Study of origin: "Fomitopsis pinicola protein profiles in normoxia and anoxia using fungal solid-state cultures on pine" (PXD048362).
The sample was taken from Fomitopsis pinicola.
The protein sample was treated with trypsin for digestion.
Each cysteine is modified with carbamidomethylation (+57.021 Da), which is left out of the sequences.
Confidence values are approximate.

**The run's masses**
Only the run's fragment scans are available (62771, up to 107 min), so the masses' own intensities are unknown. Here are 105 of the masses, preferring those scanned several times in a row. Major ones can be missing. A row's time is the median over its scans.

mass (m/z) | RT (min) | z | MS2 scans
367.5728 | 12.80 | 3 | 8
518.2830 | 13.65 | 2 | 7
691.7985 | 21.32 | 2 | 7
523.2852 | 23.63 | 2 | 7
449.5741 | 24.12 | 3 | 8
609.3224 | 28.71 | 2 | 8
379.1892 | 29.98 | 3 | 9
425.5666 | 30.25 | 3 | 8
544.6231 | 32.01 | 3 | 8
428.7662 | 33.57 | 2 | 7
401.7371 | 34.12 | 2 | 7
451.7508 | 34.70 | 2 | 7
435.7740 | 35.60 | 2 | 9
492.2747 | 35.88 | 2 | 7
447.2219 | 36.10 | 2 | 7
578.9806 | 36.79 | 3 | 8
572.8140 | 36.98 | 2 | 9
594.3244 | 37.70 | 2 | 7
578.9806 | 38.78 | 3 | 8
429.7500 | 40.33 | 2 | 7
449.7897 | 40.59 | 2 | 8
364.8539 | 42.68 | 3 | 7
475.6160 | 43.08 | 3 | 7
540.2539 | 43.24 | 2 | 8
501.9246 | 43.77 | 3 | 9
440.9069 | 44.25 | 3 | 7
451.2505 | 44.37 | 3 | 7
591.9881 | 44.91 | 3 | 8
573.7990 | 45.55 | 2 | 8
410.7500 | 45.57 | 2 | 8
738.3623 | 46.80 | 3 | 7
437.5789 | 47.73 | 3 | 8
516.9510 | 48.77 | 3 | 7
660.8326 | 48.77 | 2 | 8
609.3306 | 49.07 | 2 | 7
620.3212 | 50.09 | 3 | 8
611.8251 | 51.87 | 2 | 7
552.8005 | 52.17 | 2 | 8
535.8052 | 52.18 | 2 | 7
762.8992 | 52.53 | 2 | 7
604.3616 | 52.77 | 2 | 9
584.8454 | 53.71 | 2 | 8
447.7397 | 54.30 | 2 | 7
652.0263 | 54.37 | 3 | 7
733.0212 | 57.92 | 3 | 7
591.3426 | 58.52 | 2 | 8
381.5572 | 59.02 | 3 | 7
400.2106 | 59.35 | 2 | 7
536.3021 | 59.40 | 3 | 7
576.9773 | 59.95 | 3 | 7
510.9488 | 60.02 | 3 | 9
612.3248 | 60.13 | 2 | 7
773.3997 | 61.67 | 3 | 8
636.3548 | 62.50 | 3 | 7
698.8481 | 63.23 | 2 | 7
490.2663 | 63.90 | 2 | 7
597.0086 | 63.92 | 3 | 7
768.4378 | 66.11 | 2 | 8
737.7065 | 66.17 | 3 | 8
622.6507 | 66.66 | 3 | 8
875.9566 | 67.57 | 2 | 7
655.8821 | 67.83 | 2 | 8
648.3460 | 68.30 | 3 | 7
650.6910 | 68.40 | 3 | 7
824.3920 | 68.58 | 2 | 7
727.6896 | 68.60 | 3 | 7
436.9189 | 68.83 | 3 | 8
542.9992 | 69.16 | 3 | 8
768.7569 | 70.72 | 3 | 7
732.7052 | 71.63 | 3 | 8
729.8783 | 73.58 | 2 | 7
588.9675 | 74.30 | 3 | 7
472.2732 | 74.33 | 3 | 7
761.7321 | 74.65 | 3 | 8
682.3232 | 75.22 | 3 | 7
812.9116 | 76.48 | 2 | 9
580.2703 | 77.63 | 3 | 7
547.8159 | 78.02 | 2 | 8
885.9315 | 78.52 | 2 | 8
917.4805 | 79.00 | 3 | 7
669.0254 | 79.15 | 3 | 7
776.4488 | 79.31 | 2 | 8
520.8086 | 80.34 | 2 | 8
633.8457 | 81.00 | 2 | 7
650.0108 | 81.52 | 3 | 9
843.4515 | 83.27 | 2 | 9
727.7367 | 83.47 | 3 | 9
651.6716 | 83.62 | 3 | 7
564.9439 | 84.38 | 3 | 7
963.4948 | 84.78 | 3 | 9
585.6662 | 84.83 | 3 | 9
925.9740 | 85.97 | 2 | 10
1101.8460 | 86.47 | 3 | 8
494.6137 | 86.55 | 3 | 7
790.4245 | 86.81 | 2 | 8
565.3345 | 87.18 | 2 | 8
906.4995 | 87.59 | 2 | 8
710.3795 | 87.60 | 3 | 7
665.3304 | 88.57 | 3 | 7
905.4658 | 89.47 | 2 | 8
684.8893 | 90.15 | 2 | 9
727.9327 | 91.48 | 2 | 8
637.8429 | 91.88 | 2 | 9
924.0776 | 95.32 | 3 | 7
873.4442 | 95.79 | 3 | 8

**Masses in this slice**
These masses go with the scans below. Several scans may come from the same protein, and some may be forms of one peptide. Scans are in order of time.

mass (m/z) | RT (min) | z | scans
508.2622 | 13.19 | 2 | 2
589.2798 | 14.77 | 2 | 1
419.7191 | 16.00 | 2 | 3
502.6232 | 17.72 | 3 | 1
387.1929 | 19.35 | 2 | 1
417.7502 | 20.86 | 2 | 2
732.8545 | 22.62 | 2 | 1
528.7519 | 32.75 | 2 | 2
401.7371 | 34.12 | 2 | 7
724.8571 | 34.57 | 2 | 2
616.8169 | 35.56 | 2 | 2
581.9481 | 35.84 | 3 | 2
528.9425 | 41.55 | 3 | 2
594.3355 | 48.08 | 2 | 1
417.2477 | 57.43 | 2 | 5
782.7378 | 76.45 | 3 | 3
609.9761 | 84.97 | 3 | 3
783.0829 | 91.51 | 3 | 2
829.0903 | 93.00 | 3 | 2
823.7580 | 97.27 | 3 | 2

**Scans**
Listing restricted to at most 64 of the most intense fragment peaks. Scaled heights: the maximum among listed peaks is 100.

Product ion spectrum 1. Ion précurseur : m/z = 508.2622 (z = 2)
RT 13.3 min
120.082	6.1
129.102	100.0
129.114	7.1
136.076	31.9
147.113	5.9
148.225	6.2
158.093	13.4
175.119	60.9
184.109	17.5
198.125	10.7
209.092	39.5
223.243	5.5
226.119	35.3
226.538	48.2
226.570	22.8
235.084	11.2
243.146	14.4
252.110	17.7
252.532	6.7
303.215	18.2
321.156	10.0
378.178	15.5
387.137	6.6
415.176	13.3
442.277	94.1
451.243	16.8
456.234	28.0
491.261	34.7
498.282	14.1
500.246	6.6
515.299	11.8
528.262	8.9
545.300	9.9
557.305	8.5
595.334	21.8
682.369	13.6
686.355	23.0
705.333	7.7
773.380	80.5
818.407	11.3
Best hit: NKSEDPLGR - 99%
Fragment annotation: Imm-R = 129.114, y1-NH3+ = 158.093, y1+ = 175.119, b2-NH3+ = 226.119, b2+ = 243.146, y4+ = 442.277, y8++ = 451.243, y5+ = 557.305, y6+ = 686.355, y7+ = 773.380
Likely co-fragmented peptide: NHYLNSDSPSHVR (3+, m/z 509.24): b2+ = 252.110, b3+ = 415.176, y4+ = 498.282, b4+ = 528.262, y5+ = 595.334, y6+ = 682.369

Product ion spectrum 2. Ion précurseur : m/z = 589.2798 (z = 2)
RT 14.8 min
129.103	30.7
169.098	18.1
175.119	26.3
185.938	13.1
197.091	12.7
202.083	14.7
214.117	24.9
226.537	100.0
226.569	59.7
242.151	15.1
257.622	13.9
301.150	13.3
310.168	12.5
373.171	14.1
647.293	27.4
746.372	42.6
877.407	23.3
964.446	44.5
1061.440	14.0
Best hit: VNSMVEQNEK - 90%
Fragment annotation: y1-H2O+ = 129.103, b2-NH3+ = 197.091, int NS = 202.083, b2+ = 214.117, b3+ = 301.150, y3-NH3+ = 373.171, y5+ = 647.293, y6+ = 746.372, y7+ = 877.407, y8+ = 964.446, y9-NH3+ = 1061.440

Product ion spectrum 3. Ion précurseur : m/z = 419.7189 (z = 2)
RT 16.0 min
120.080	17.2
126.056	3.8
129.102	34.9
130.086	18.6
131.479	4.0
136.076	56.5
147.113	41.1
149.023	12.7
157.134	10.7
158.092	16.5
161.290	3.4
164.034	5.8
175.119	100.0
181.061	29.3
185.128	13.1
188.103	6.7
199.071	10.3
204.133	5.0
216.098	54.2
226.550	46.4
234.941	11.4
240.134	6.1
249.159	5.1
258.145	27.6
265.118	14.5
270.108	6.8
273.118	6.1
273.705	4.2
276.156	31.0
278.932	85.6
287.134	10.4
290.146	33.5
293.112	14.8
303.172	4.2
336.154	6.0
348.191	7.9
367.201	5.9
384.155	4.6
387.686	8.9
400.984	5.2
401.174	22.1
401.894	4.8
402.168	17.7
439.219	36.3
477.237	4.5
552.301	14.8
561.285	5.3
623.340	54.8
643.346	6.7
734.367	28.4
Best hit: SQALYEK - 99%
Fragment annotation: y1-H2O+ = 129.102, y1-NH3+ = 130.086, Imm-Y = 136.076, y1+ = 147.113, int AL-CO = 157.134, int AL = 185.128, a2+ = 188.103, b2-NH3+ = 199.071, b2+ = 216.098, y2-H2O+ = 258.145, int YE-CO = 265.118, b3-NH3+ = 270.108, y2+ = 276.156, b3+ = 287.134, int YE = 293.112, y5-H2O++ = 303.172, int ALY = 348.191, y6-H2O++ = 367.201, y3+ = 439.219, int ALYE = 477.237, y4+ = 552.301, y5+ = 623.340, y6-NH3+ = 734.367

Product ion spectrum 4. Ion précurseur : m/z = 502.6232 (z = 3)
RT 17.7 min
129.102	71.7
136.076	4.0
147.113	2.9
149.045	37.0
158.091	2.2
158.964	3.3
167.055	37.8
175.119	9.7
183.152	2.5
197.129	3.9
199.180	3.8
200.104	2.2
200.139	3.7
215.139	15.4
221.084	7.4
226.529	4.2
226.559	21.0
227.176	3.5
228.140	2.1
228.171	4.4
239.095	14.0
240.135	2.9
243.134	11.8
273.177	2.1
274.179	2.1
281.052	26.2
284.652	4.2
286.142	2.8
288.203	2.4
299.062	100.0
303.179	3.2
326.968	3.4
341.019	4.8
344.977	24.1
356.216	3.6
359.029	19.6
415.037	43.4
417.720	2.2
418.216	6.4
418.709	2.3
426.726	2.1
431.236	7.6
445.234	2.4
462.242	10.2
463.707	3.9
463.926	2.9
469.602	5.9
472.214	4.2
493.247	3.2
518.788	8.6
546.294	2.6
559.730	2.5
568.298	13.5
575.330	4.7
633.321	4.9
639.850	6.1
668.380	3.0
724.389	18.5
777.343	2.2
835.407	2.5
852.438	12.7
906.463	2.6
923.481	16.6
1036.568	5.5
Best hit: VKELLAQGVHQQR - 99%
Fragment annotation: y1-NH3+ = 158.091, y1+ = 175.119, b2+ = 228.171, y4++ = 284.652, y2+ = 303.179, int ELL = 356.216, y7-NH3++ = 418.216, y7++ = 426.726, y3+ = 431.236, y8++ = 462.242, y12+++ = 469.602, y9++ = 518.788, y4+ = 568.298, y10++ = 575.330, y11++ = 639.850, y6+ = 724.389, y7+ = 852.438, y8-NH3+ = 906.463, y8+ = 923.481, y9+ = 1036.568

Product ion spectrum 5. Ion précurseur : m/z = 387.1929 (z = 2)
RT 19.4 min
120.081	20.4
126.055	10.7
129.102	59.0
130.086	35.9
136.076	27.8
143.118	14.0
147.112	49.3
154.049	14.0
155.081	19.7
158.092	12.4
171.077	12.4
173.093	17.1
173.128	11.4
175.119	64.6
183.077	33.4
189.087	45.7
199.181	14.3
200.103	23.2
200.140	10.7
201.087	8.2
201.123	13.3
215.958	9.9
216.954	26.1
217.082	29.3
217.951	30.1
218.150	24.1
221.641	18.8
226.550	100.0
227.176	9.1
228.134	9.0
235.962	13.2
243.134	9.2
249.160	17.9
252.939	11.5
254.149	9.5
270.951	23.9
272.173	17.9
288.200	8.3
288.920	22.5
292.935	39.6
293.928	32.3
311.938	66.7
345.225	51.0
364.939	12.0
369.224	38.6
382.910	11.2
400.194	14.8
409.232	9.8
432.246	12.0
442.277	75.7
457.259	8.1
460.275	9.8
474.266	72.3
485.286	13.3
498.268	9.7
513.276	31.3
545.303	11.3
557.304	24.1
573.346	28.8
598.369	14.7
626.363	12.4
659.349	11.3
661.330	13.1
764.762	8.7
Relative to scan 1, the neutral mass is about 242.14 Da lighter. Shared peaks include scan 1's y1+, y4+ and y5+.
Best hit: SEDPLGR - 90%
Fragment annotation: y1-NH3+ = 158.092, y1+ = 175.119, a2+ = 189.087, b2+ = 217.082, y4++ = 221.641, y3+ = 345.225, y4+ = 442.277, y5+ = 557.304

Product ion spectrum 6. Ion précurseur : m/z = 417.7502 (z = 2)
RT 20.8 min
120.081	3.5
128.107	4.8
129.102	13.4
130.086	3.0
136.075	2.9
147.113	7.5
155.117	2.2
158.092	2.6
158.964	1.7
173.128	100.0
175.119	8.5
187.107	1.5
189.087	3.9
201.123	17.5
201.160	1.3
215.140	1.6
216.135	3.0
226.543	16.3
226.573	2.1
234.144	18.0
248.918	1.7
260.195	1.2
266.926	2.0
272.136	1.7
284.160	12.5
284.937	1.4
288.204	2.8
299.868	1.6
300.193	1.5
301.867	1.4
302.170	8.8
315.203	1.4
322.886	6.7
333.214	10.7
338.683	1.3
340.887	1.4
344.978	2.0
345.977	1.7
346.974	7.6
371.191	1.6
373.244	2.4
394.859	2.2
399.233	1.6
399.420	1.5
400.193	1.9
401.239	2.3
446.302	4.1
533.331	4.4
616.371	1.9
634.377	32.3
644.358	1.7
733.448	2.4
Best hit: TVTSIVSK - 99%
Fragment annotation: y1-H2O+ = 129.102, y1-NH3+ = 130.086, y1+ = 147.113, a2+ = 173.128, int VS = 187.107, int TS = 189.087, b2+ = 201.123, y4-NH3++ = 215.140, y2-H2O+ = 216.135, y2+ = 234.144, b3-H2O+ = 284.160, int SIV = 300.193, b3+ = 302.170, y3-H2O+ = 315.203, y3+ = 333.214, b4-H2O+ = 371.191, int VTSI = 401.239, y4+ = 446.302, y5+ = 533.331, y6-H2O+ = 616.371, y6+ = 634.377, y7+ = 733.448

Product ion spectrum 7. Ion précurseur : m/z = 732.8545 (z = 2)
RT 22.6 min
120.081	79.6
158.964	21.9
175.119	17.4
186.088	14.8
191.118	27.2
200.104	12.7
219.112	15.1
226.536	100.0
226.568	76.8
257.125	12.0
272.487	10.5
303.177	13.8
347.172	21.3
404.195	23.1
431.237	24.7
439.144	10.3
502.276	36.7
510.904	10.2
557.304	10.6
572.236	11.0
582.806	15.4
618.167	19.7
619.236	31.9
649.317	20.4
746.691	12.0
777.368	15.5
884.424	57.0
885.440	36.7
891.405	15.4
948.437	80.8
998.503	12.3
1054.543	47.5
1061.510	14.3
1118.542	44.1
Best hit: FAQGLGNQM[Oxidation]AGAQR - 99%
Fragment annotation: Imm-F = 120.081, y1+ = 175.119, int QG = 186.088, a2+ = 191.118, int AQ = 200.104, b2+ = 219.112, int AQG = 257.125, y2+ = 303.177, b3+ = 347.172, b4+ = 404.195, y4+ = 431.237, y5+ = 502.276, y6+ = 649.317, y7+ = 777.368, y8+ = 891.405, y9+ = 948.437, y11-CH4SO+ = 1054.543, y10+ = 1061.510, y11+ = 1118.542

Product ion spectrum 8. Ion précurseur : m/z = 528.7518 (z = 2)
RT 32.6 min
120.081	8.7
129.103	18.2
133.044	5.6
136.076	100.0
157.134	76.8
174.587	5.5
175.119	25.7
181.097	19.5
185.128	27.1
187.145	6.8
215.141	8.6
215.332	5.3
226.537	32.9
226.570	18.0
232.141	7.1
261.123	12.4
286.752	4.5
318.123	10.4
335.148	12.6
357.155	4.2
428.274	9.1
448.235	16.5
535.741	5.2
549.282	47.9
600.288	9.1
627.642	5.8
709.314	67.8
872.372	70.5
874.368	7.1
Best hit: ALYCTICR - 99%
Fragment annotation: Imm-C(cam) = 133.044, Imm-Y = 136.076, a2+ = 157.134, y1+ = 175.119, b2+ = 185.128, int TI-CO = 187.145, int TI = 215.141, y2-NH3+ = 318.123, y2+ = 335.148, y3+ = 448.235, y4+ = 549.282, y5+ = 709.314, y6+ = 872.372

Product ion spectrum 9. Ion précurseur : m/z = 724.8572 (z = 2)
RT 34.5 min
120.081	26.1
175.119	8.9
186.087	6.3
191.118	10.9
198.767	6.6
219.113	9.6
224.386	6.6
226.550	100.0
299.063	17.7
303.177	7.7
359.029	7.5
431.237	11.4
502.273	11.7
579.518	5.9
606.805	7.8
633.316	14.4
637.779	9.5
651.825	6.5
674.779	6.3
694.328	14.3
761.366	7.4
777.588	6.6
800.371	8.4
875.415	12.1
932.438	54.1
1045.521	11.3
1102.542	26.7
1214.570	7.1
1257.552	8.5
Relative to scan 7, this peptide measures about 15.99 Da lighter. Shared peaks include that scan's b2+, y1+, y2+, y4+ and y5+. Shifted by that mass: that scan's y6+ to 633.316, y7+ to 761.366, y8+ to 875.415, y9+ to 932.438, y10+ to 1045.521.
Best hit: FAQGLGNQMAGAQR - 99%
Fragment annotation: Imm-F = 120.081, y1+ = 175.119, int QG = 186.087, a2+ = 191.118, b2+ = 219.113, y2+ = 303.177, y4+ = 431.237, y5+ = 502.273, y6+ = 633.316, y7+ = 761.366, y8+ = 875.415, y9+ = 932.438, y10+ = 1045.521, y11+ = 1102.542

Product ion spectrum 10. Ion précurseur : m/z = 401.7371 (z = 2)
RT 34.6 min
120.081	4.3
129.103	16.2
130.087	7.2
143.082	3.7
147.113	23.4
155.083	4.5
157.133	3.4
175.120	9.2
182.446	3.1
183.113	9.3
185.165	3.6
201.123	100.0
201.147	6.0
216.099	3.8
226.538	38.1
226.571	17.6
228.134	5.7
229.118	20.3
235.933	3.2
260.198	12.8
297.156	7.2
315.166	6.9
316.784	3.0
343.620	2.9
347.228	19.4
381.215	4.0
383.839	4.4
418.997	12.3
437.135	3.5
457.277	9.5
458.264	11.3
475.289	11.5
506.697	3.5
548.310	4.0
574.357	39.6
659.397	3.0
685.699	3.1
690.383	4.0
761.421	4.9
Best hit: DLVQSIK - 98%
Fragment annotation: y1-H2O+ = 129.103, y1-NH3+ = 130.087, y1+ = 147.113, a2+ = 201.123, int QS = 216.099, int VQ = 228.134, b2+ = 229.118, y2+ = 260.198, int VQS-H2O = 297.156, int VQS = 315.166, y3+ = 347.228, y4-H2O+ = 457.277, y4-NH3+ = 458.264, y4+ = 475.289, y5+ = 574.357

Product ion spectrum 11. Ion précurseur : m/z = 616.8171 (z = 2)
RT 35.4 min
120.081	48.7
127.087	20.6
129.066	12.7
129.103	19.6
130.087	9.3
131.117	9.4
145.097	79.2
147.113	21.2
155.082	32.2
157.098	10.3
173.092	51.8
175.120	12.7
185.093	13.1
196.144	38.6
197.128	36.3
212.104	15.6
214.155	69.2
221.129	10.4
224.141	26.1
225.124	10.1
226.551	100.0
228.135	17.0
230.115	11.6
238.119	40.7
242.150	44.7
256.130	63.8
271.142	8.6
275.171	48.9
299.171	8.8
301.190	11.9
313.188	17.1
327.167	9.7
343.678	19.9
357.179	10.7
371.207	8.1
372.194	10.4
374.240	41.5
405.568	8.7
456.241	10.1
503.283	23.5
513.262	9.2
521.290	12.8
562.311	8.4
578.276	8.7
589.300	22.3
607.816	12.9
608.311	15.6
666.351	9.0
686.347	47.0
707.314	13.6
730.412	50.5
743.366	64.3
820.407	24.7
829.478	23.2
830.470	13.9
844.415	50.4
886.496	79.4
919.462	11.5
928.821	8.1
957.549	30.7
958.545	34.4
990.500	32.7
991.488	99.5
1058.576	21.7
Best hit: QIFTGPPESTR - 99%
Fragment annotation: Imm-F = 120.081, y1+ = 175.120, a2+ = 214.155, b2-H2O+ = 224.141, b2-NH3+ = 225.124, int TGP-H2O = 238.119, b2+ = 242.150, int TGP = 256.130, y6++ = 343.678, b3-H2O+ = 371.207, y7++ = 372.194, y5+ = 589.300, precursor-H2O++ = 607.816, precursor-NH3++ = 608.311, y6+ = 686.347, y7+ = 743.366, y8+ = 844.415, y9+ = 991.488
Likely co-fragmented peptide: ATTAGVNLEVGAK (2+, m/z 615.84): y1+ = 147.113, b2+ = 173.092, y3+ = 275.171, y4+ = 374.240, y5+ = 503.283, y7+ = 730.412, y8+ = 829.478, y9+ = 886.496

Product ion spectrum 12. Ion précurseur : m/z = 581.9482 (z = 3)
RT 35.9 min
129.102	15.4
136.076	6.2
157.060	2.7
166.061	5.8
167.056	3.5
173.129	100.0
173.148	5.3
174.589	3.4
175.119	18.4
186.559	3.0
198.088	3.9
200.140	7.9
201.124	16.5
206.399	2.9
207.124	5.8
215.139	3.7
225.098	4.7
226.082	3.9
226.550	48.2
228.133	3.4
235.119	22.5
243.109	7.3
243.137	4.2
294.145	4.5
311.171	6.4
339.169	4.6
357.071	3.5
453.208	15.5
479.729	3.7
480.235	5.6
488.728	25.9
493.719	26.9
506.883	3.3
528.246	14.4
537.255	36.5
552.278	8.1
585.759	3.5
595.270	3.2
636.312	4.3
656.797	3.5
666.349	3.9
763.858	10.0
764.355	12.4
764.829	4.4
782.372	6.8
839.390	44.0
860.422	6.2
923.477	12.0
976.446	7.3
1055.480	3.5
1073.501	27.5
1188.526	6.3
Best hit: SLQNIDPHGTEYVDR - 98%
Fragment annotation: Imm-Y = 136.076, a2+ = 173.129, y1+ = 175.119, int NI-CO = 200.140, b2+ = 201.124, int PH-CO = 207.124, int NI = 228.133, int PH = 235.119, int QN = 243.109, b3-H2O+ = 311.171, y8++ = 488.728, y9-H2O++ = 528.246, y9++ = 537.255, y4+ = 552.278, y10-H2O++ = 585.759, y6-H2O+ = 764.355, y6+ = 782.372, y7+ = 839.390, y8+ = 976.446, y9+ = 1073.501, y10+ = 1188.526

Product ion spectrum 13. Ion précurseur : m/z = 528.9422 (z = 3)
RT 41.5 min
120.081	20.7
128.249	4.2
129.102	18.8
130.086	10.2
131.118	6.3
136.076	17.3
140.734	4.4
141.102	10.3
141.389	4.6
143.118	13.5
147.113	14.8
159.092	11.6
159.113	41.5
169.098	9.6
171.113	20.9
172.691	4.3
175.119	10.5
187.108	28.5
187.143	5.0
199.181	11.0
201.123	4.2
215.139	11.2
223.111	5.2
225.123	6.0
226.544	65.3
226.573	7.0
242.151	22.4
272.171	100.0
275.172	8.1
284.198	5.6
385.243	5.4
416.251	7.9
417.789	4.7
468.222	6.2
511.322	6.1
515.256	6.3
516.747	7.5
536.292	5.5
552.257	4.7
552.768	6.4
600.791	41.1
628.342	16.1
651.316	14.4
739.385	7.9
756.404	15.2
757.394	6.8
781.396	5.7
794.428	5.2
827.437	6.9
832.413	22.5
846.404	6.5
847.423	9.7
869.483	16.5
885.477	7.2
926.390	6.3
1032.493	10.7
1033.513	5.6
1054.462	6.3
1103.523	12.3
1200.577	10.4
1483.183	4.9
Best hit: LGLTPAWNERGDGAK - 99%
Fragment annotation: y1-H2O+ = 129.102, y1-NH3+ = 130.086, a2+ = 143.118, y1+ = 147.113, Imm-W = 159.092, b2+ = 171.113, y2-NH3+ = 201.123, y3+ = 275.172, b3+ = 284.198, b4+ = 385.243, y9++ = 516.747, y10++ = 552.257, y11++ = 600.791, y12++ = 651.316, y8+ = 846.404, y9+ = 1032.493, y10+ = 1103.523, y11+ = 1200.577
Likely co-fragmented peptide: SVLQLQDPR (2+, m/z 528.30): y1+ = 175.119, b2+ = 187.108, y2+ = 272.171, y4+ = 515.256, y5+ = 628.342, y6+ = 756.404, y7+ = 869.483

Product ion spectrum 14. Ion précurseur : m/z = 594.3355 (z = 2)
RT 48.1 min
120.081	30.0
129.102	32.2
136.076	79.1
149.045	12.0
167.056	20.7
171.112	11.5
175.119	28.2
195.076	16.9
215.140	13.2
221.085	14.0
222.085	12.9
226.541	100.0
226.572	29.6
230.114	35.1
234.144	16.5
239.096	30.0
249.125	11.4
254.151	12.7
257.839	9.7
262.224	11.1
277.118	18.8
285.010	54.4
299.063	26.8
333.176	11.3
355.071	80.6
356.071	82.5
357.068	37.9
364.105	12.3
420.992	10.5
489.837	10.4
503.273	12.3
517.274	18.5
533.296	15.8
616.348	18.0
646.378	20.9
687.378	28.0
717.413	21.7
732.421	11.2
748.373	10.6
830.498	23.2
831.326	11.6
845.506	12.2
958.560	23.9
Best hit: TQQLALSLADK - 90%
Fragment annotation: y1-H2O+ = 129.102, b2+ = 230.114, y3+ = 333.176, y5+ = 533.296, y6+ = 646.378, y7+ = 717.413, y8+ = 830.498, y9+ = 958.560

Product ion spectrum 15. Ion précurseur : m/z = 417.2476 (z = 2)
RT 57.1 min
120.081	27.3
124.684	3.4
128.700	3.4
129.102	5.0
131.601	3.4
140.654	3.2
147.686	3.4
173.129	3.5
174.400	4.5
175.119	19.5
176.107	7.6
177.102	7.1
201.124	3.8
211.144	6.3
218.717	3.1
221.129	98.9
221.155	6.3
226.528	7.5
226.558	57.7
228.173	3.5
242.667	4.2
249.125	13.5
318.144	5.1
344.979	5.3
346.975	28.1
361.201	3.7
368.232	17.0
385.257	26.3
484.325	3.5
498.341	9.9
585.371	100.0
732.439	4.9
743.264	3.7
Best hit: TFSLPLR - 99%
Fragment annotation: Imm-F = 120.081, int SL-CO = 173.129, y1+ = 175.119, int SL = 201.124, int LP = 211.144, a2+ = 221.129, b2+ = 249.125, b3-H2O+ = 318.144, y3-NH3+ = 368.232, y3+ = 385.257, y4+ = 498.341, y5+ = 585.371, y6+ = 732.439

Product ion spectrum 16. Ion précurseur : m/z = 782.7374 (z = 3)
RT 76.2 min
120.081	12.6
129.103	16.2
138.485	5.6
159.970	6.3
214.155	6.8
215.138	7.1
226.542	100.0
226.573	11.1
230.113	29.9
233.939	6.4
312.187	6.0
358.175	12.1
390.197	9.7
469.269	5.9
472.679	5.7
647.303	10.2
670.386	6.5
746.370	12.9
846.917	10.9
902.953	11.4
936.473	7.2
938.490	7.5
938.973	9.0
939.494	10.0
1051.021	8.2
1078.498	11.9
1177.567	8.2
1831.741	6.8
Best hit: TQQLALSLADKVNSMVEQNEK - 90%
Fragment annotation: y1-H2O+ = 129.103, b2+ = 230.113, b3+ = 358.175, y3+ = 390.197, y5+ = 647.303, y6+ = 746.370, y16++ = 902.953, y17++ = 938.490, y9+ = 1078.498, y10+ = 1177.567

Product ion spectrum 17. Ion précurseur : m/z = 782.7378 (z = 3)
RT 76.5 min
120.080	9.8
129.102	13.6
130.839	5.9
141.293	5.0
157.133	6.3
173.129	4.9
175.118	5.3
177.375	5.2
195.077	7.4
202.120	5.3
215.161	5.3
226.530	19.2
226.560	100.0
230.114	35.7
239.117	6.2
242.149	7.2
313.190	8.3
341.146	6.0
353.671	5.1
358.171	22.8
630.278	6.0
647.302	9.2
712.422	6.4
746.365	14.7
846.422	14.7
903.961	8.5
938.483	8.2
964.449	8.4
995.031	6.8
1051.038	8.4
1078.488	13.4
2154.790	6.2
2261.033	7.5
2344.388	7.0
The same precursor as scan 16 and at about the same time. Recurring here: scan 16's b2+, b3+, y5+, y6+, y9+ and y17++.
Best hit: TQQLALSLADKVNSMVEQNEK - 90%
Fragment annotation: y1-H2O+ = 129.102, a2+ = 202.120, b2+ = 230.114, int QLA = 313.190, b3-NH3+ = 341.146, b3+ = 358.171, y5-NH3+ = 630.278, y5+ = 647.302, y6+ = 746.365, y15++ = 846.422, y17++ = 938.483, y8+ = 964.449, y18++ = 995.031, y9+ = 1078.488

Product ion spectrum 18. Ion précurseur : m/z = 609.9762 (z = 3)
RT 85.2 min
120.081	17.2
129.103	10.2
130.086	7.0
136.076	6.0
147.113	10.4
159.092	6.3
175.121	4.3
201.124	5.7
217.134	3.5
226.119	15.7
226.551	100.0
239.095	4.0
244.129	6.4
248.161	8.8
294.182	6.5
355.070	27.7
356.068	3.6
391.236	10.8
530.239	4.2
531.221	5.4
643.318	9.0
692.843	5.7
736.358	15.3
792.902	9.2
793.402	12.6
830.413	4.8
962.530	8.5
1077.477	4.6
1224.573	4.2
Best hit: GSVISFVDRLDDEFTK - 90%
Fragment annotation: Imm-F = 120.081, y1-H2O+ = 129.103, y1-NH3+ = 130.086, y1+ = 147.113, b3-H2O+ = 226.119, b3+ = 244.129, y2+ = 248.161, y11++ = 692.843, y12++ = 736.358, y13++ = 792.902, y13++ isotope = 793.402

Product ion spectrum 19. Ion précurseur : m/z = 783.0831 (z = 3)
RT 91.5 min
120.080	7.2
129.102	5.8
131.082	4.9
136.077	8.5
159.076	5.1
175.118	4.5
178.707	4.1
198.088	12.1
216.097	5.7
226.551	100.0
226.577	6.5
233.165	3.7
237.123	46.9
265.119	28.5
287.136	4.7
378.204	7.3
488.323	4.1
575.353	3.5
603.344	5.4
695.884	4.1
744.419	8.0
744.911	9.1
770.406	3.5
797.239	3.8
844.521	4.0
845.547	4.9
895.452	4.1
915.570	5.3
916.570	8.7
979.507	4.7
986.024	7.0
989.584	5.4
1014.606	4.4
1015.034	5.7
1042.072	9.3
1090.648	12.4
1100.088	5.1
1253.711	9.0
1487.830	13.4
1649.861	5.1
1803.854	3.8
Best hit: TYLFTYAPHYTTLSLSLLSR - 99%
Fragment annotation: Imm-F = 120.080, Imm-Y = 136.077, y1+ = 175.118, a2+ = 237.123, b2+ = 265.119, b3+ = 378.204, y4+ = 488.323, y5+ = 575.353, y12++ = 695.884, y13++ = 744.419, y18++ = 1042.072, y10+ = 1090.648, y11+ = 1253.711, y13+ = 1487.830

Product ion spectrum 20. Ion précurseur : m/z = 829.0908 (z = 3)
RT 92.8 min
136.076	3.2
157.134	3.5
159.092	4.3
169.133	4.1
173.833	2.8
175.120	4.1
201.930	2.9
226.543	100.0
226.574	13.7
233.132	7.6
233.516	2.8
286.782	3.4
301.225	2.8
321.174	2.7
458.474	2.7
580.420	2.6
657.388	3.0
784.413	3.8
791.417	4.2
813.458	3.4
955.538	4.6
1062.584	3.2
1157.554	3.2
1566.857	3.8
Best hit: M[Oxidation]IWTEELPASLDQAAGVVVFHR - 60%
Fragment annotation: Imm-W = 159.092, y1+ = 175.120, a2+ = 233.132, y5+ = 657.388, y7+ = 813.458, y9+ = 955.538, y15+ = 1566.857

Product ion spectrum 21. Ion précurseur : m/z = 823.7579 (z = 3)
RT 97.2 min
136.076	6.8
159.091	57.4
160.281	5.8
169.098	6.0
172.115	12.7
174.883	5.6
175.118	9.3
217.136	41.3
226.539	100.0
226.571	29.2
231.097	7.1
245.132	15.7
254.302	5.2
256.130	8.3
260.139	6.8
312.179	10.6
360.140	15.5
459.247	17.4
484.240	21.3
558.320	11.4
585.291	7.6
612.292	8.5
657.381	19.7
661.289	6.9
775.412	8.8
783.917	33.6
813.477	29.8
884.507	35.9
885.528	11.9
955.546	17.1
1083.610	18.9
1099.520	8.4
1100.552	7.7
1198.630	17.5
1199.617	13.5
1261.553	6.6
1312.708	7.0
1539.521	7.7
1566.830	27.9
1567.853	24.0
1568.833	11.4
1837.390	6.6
Best hit: MIWTEELPASLDQAAGVVVFHR - 99%
Fragment annotation: Imm-W = 159.091, int PA = 169.098, y1+ = 175.118, a2+ = 217.136, int TE = 231.097, b2+ = 245.132, int PAS = 256.130, y2+ = 312.179, int TEE = 360.140, y3+ = 459.247, int PASLD = 484.240, y4+ = 558.320, y5+ = 657.381, b5+ = 661.289, y15-NH3++ = 775.412, y15++ = 783.917, y7+ = 813.477, y8+ = 884.507, y9+ = 955.546, y10+ = 1083.610, y11+ = 1198.630, y15+ = 1566.830

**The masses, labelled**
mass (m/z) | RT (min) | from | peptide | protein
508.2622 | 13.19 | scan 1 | NKSEDPLGR | NIP1
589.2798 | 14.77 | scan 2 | VNSMVEQNEK | NIP1
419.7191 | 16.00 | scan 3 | SQALYEK | NIP1
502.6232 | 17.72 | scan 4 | VKELLAQGVHQQR | NIP1
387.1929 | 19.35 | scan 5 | SEDPLGR | NIP1
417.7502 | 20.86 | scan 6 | TVTSIVSK | NIP1
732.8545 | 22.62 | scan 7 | FAQGLGNQM[Oxidation]AGAQR | NIP1
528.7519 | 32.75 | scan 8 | ALYCTICR | NIP1
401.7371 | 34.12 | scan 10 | DLVQSIK | NIP1
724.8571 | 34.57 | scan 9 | FAQGLGNQMAGAQR | NIP1
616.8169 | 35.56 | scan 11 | QIFTGPPESTR | NIP1
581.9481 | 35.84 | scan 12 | SLQNIDPHGTEYVDR | NIP1
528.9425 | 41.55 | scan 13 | LGLTPAWNERGDGAK | NIP1
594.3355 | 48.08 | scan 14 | TQQLALSLADK | NIP1
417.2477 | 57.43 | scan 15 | TFSLPLR | NIP1
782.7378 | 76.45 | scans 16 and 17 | TQQLALSLADKVNSMVEQNEK | NIP1
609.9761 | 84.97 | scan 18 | GSVISFVDRLDDEFTK | NIP1
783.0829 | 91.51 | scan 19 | TYLFTYAPHYTTLSLSLLSR | NIP1
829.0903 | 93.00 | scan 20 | M[Oxidation]IWTEELPASLDQAAGVVVFHR (uncertain) | NIP1, if the peptide is right
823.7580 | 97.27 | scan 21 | MIWTEELPASLDQAAGVVVFHR | NIP1

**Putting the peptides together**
- Scans 1, 2, 3, 4, 5, 6, 7, 8, 9, 10, 11, 12, 13, 14, 15, 16, 17, 18, 19 and 21: 18 peptides of Eukaryotic translation initiation factor 3 subunit C (NIP1, S8FND6, Fomitopsis schrenkii). These scans cover residues 358-388, 394-417, 555-567, 638-648, 668-674, 700-756, 762-782, 788-802 and 837-850 of its 852 residues. Scan 20 may belong here too.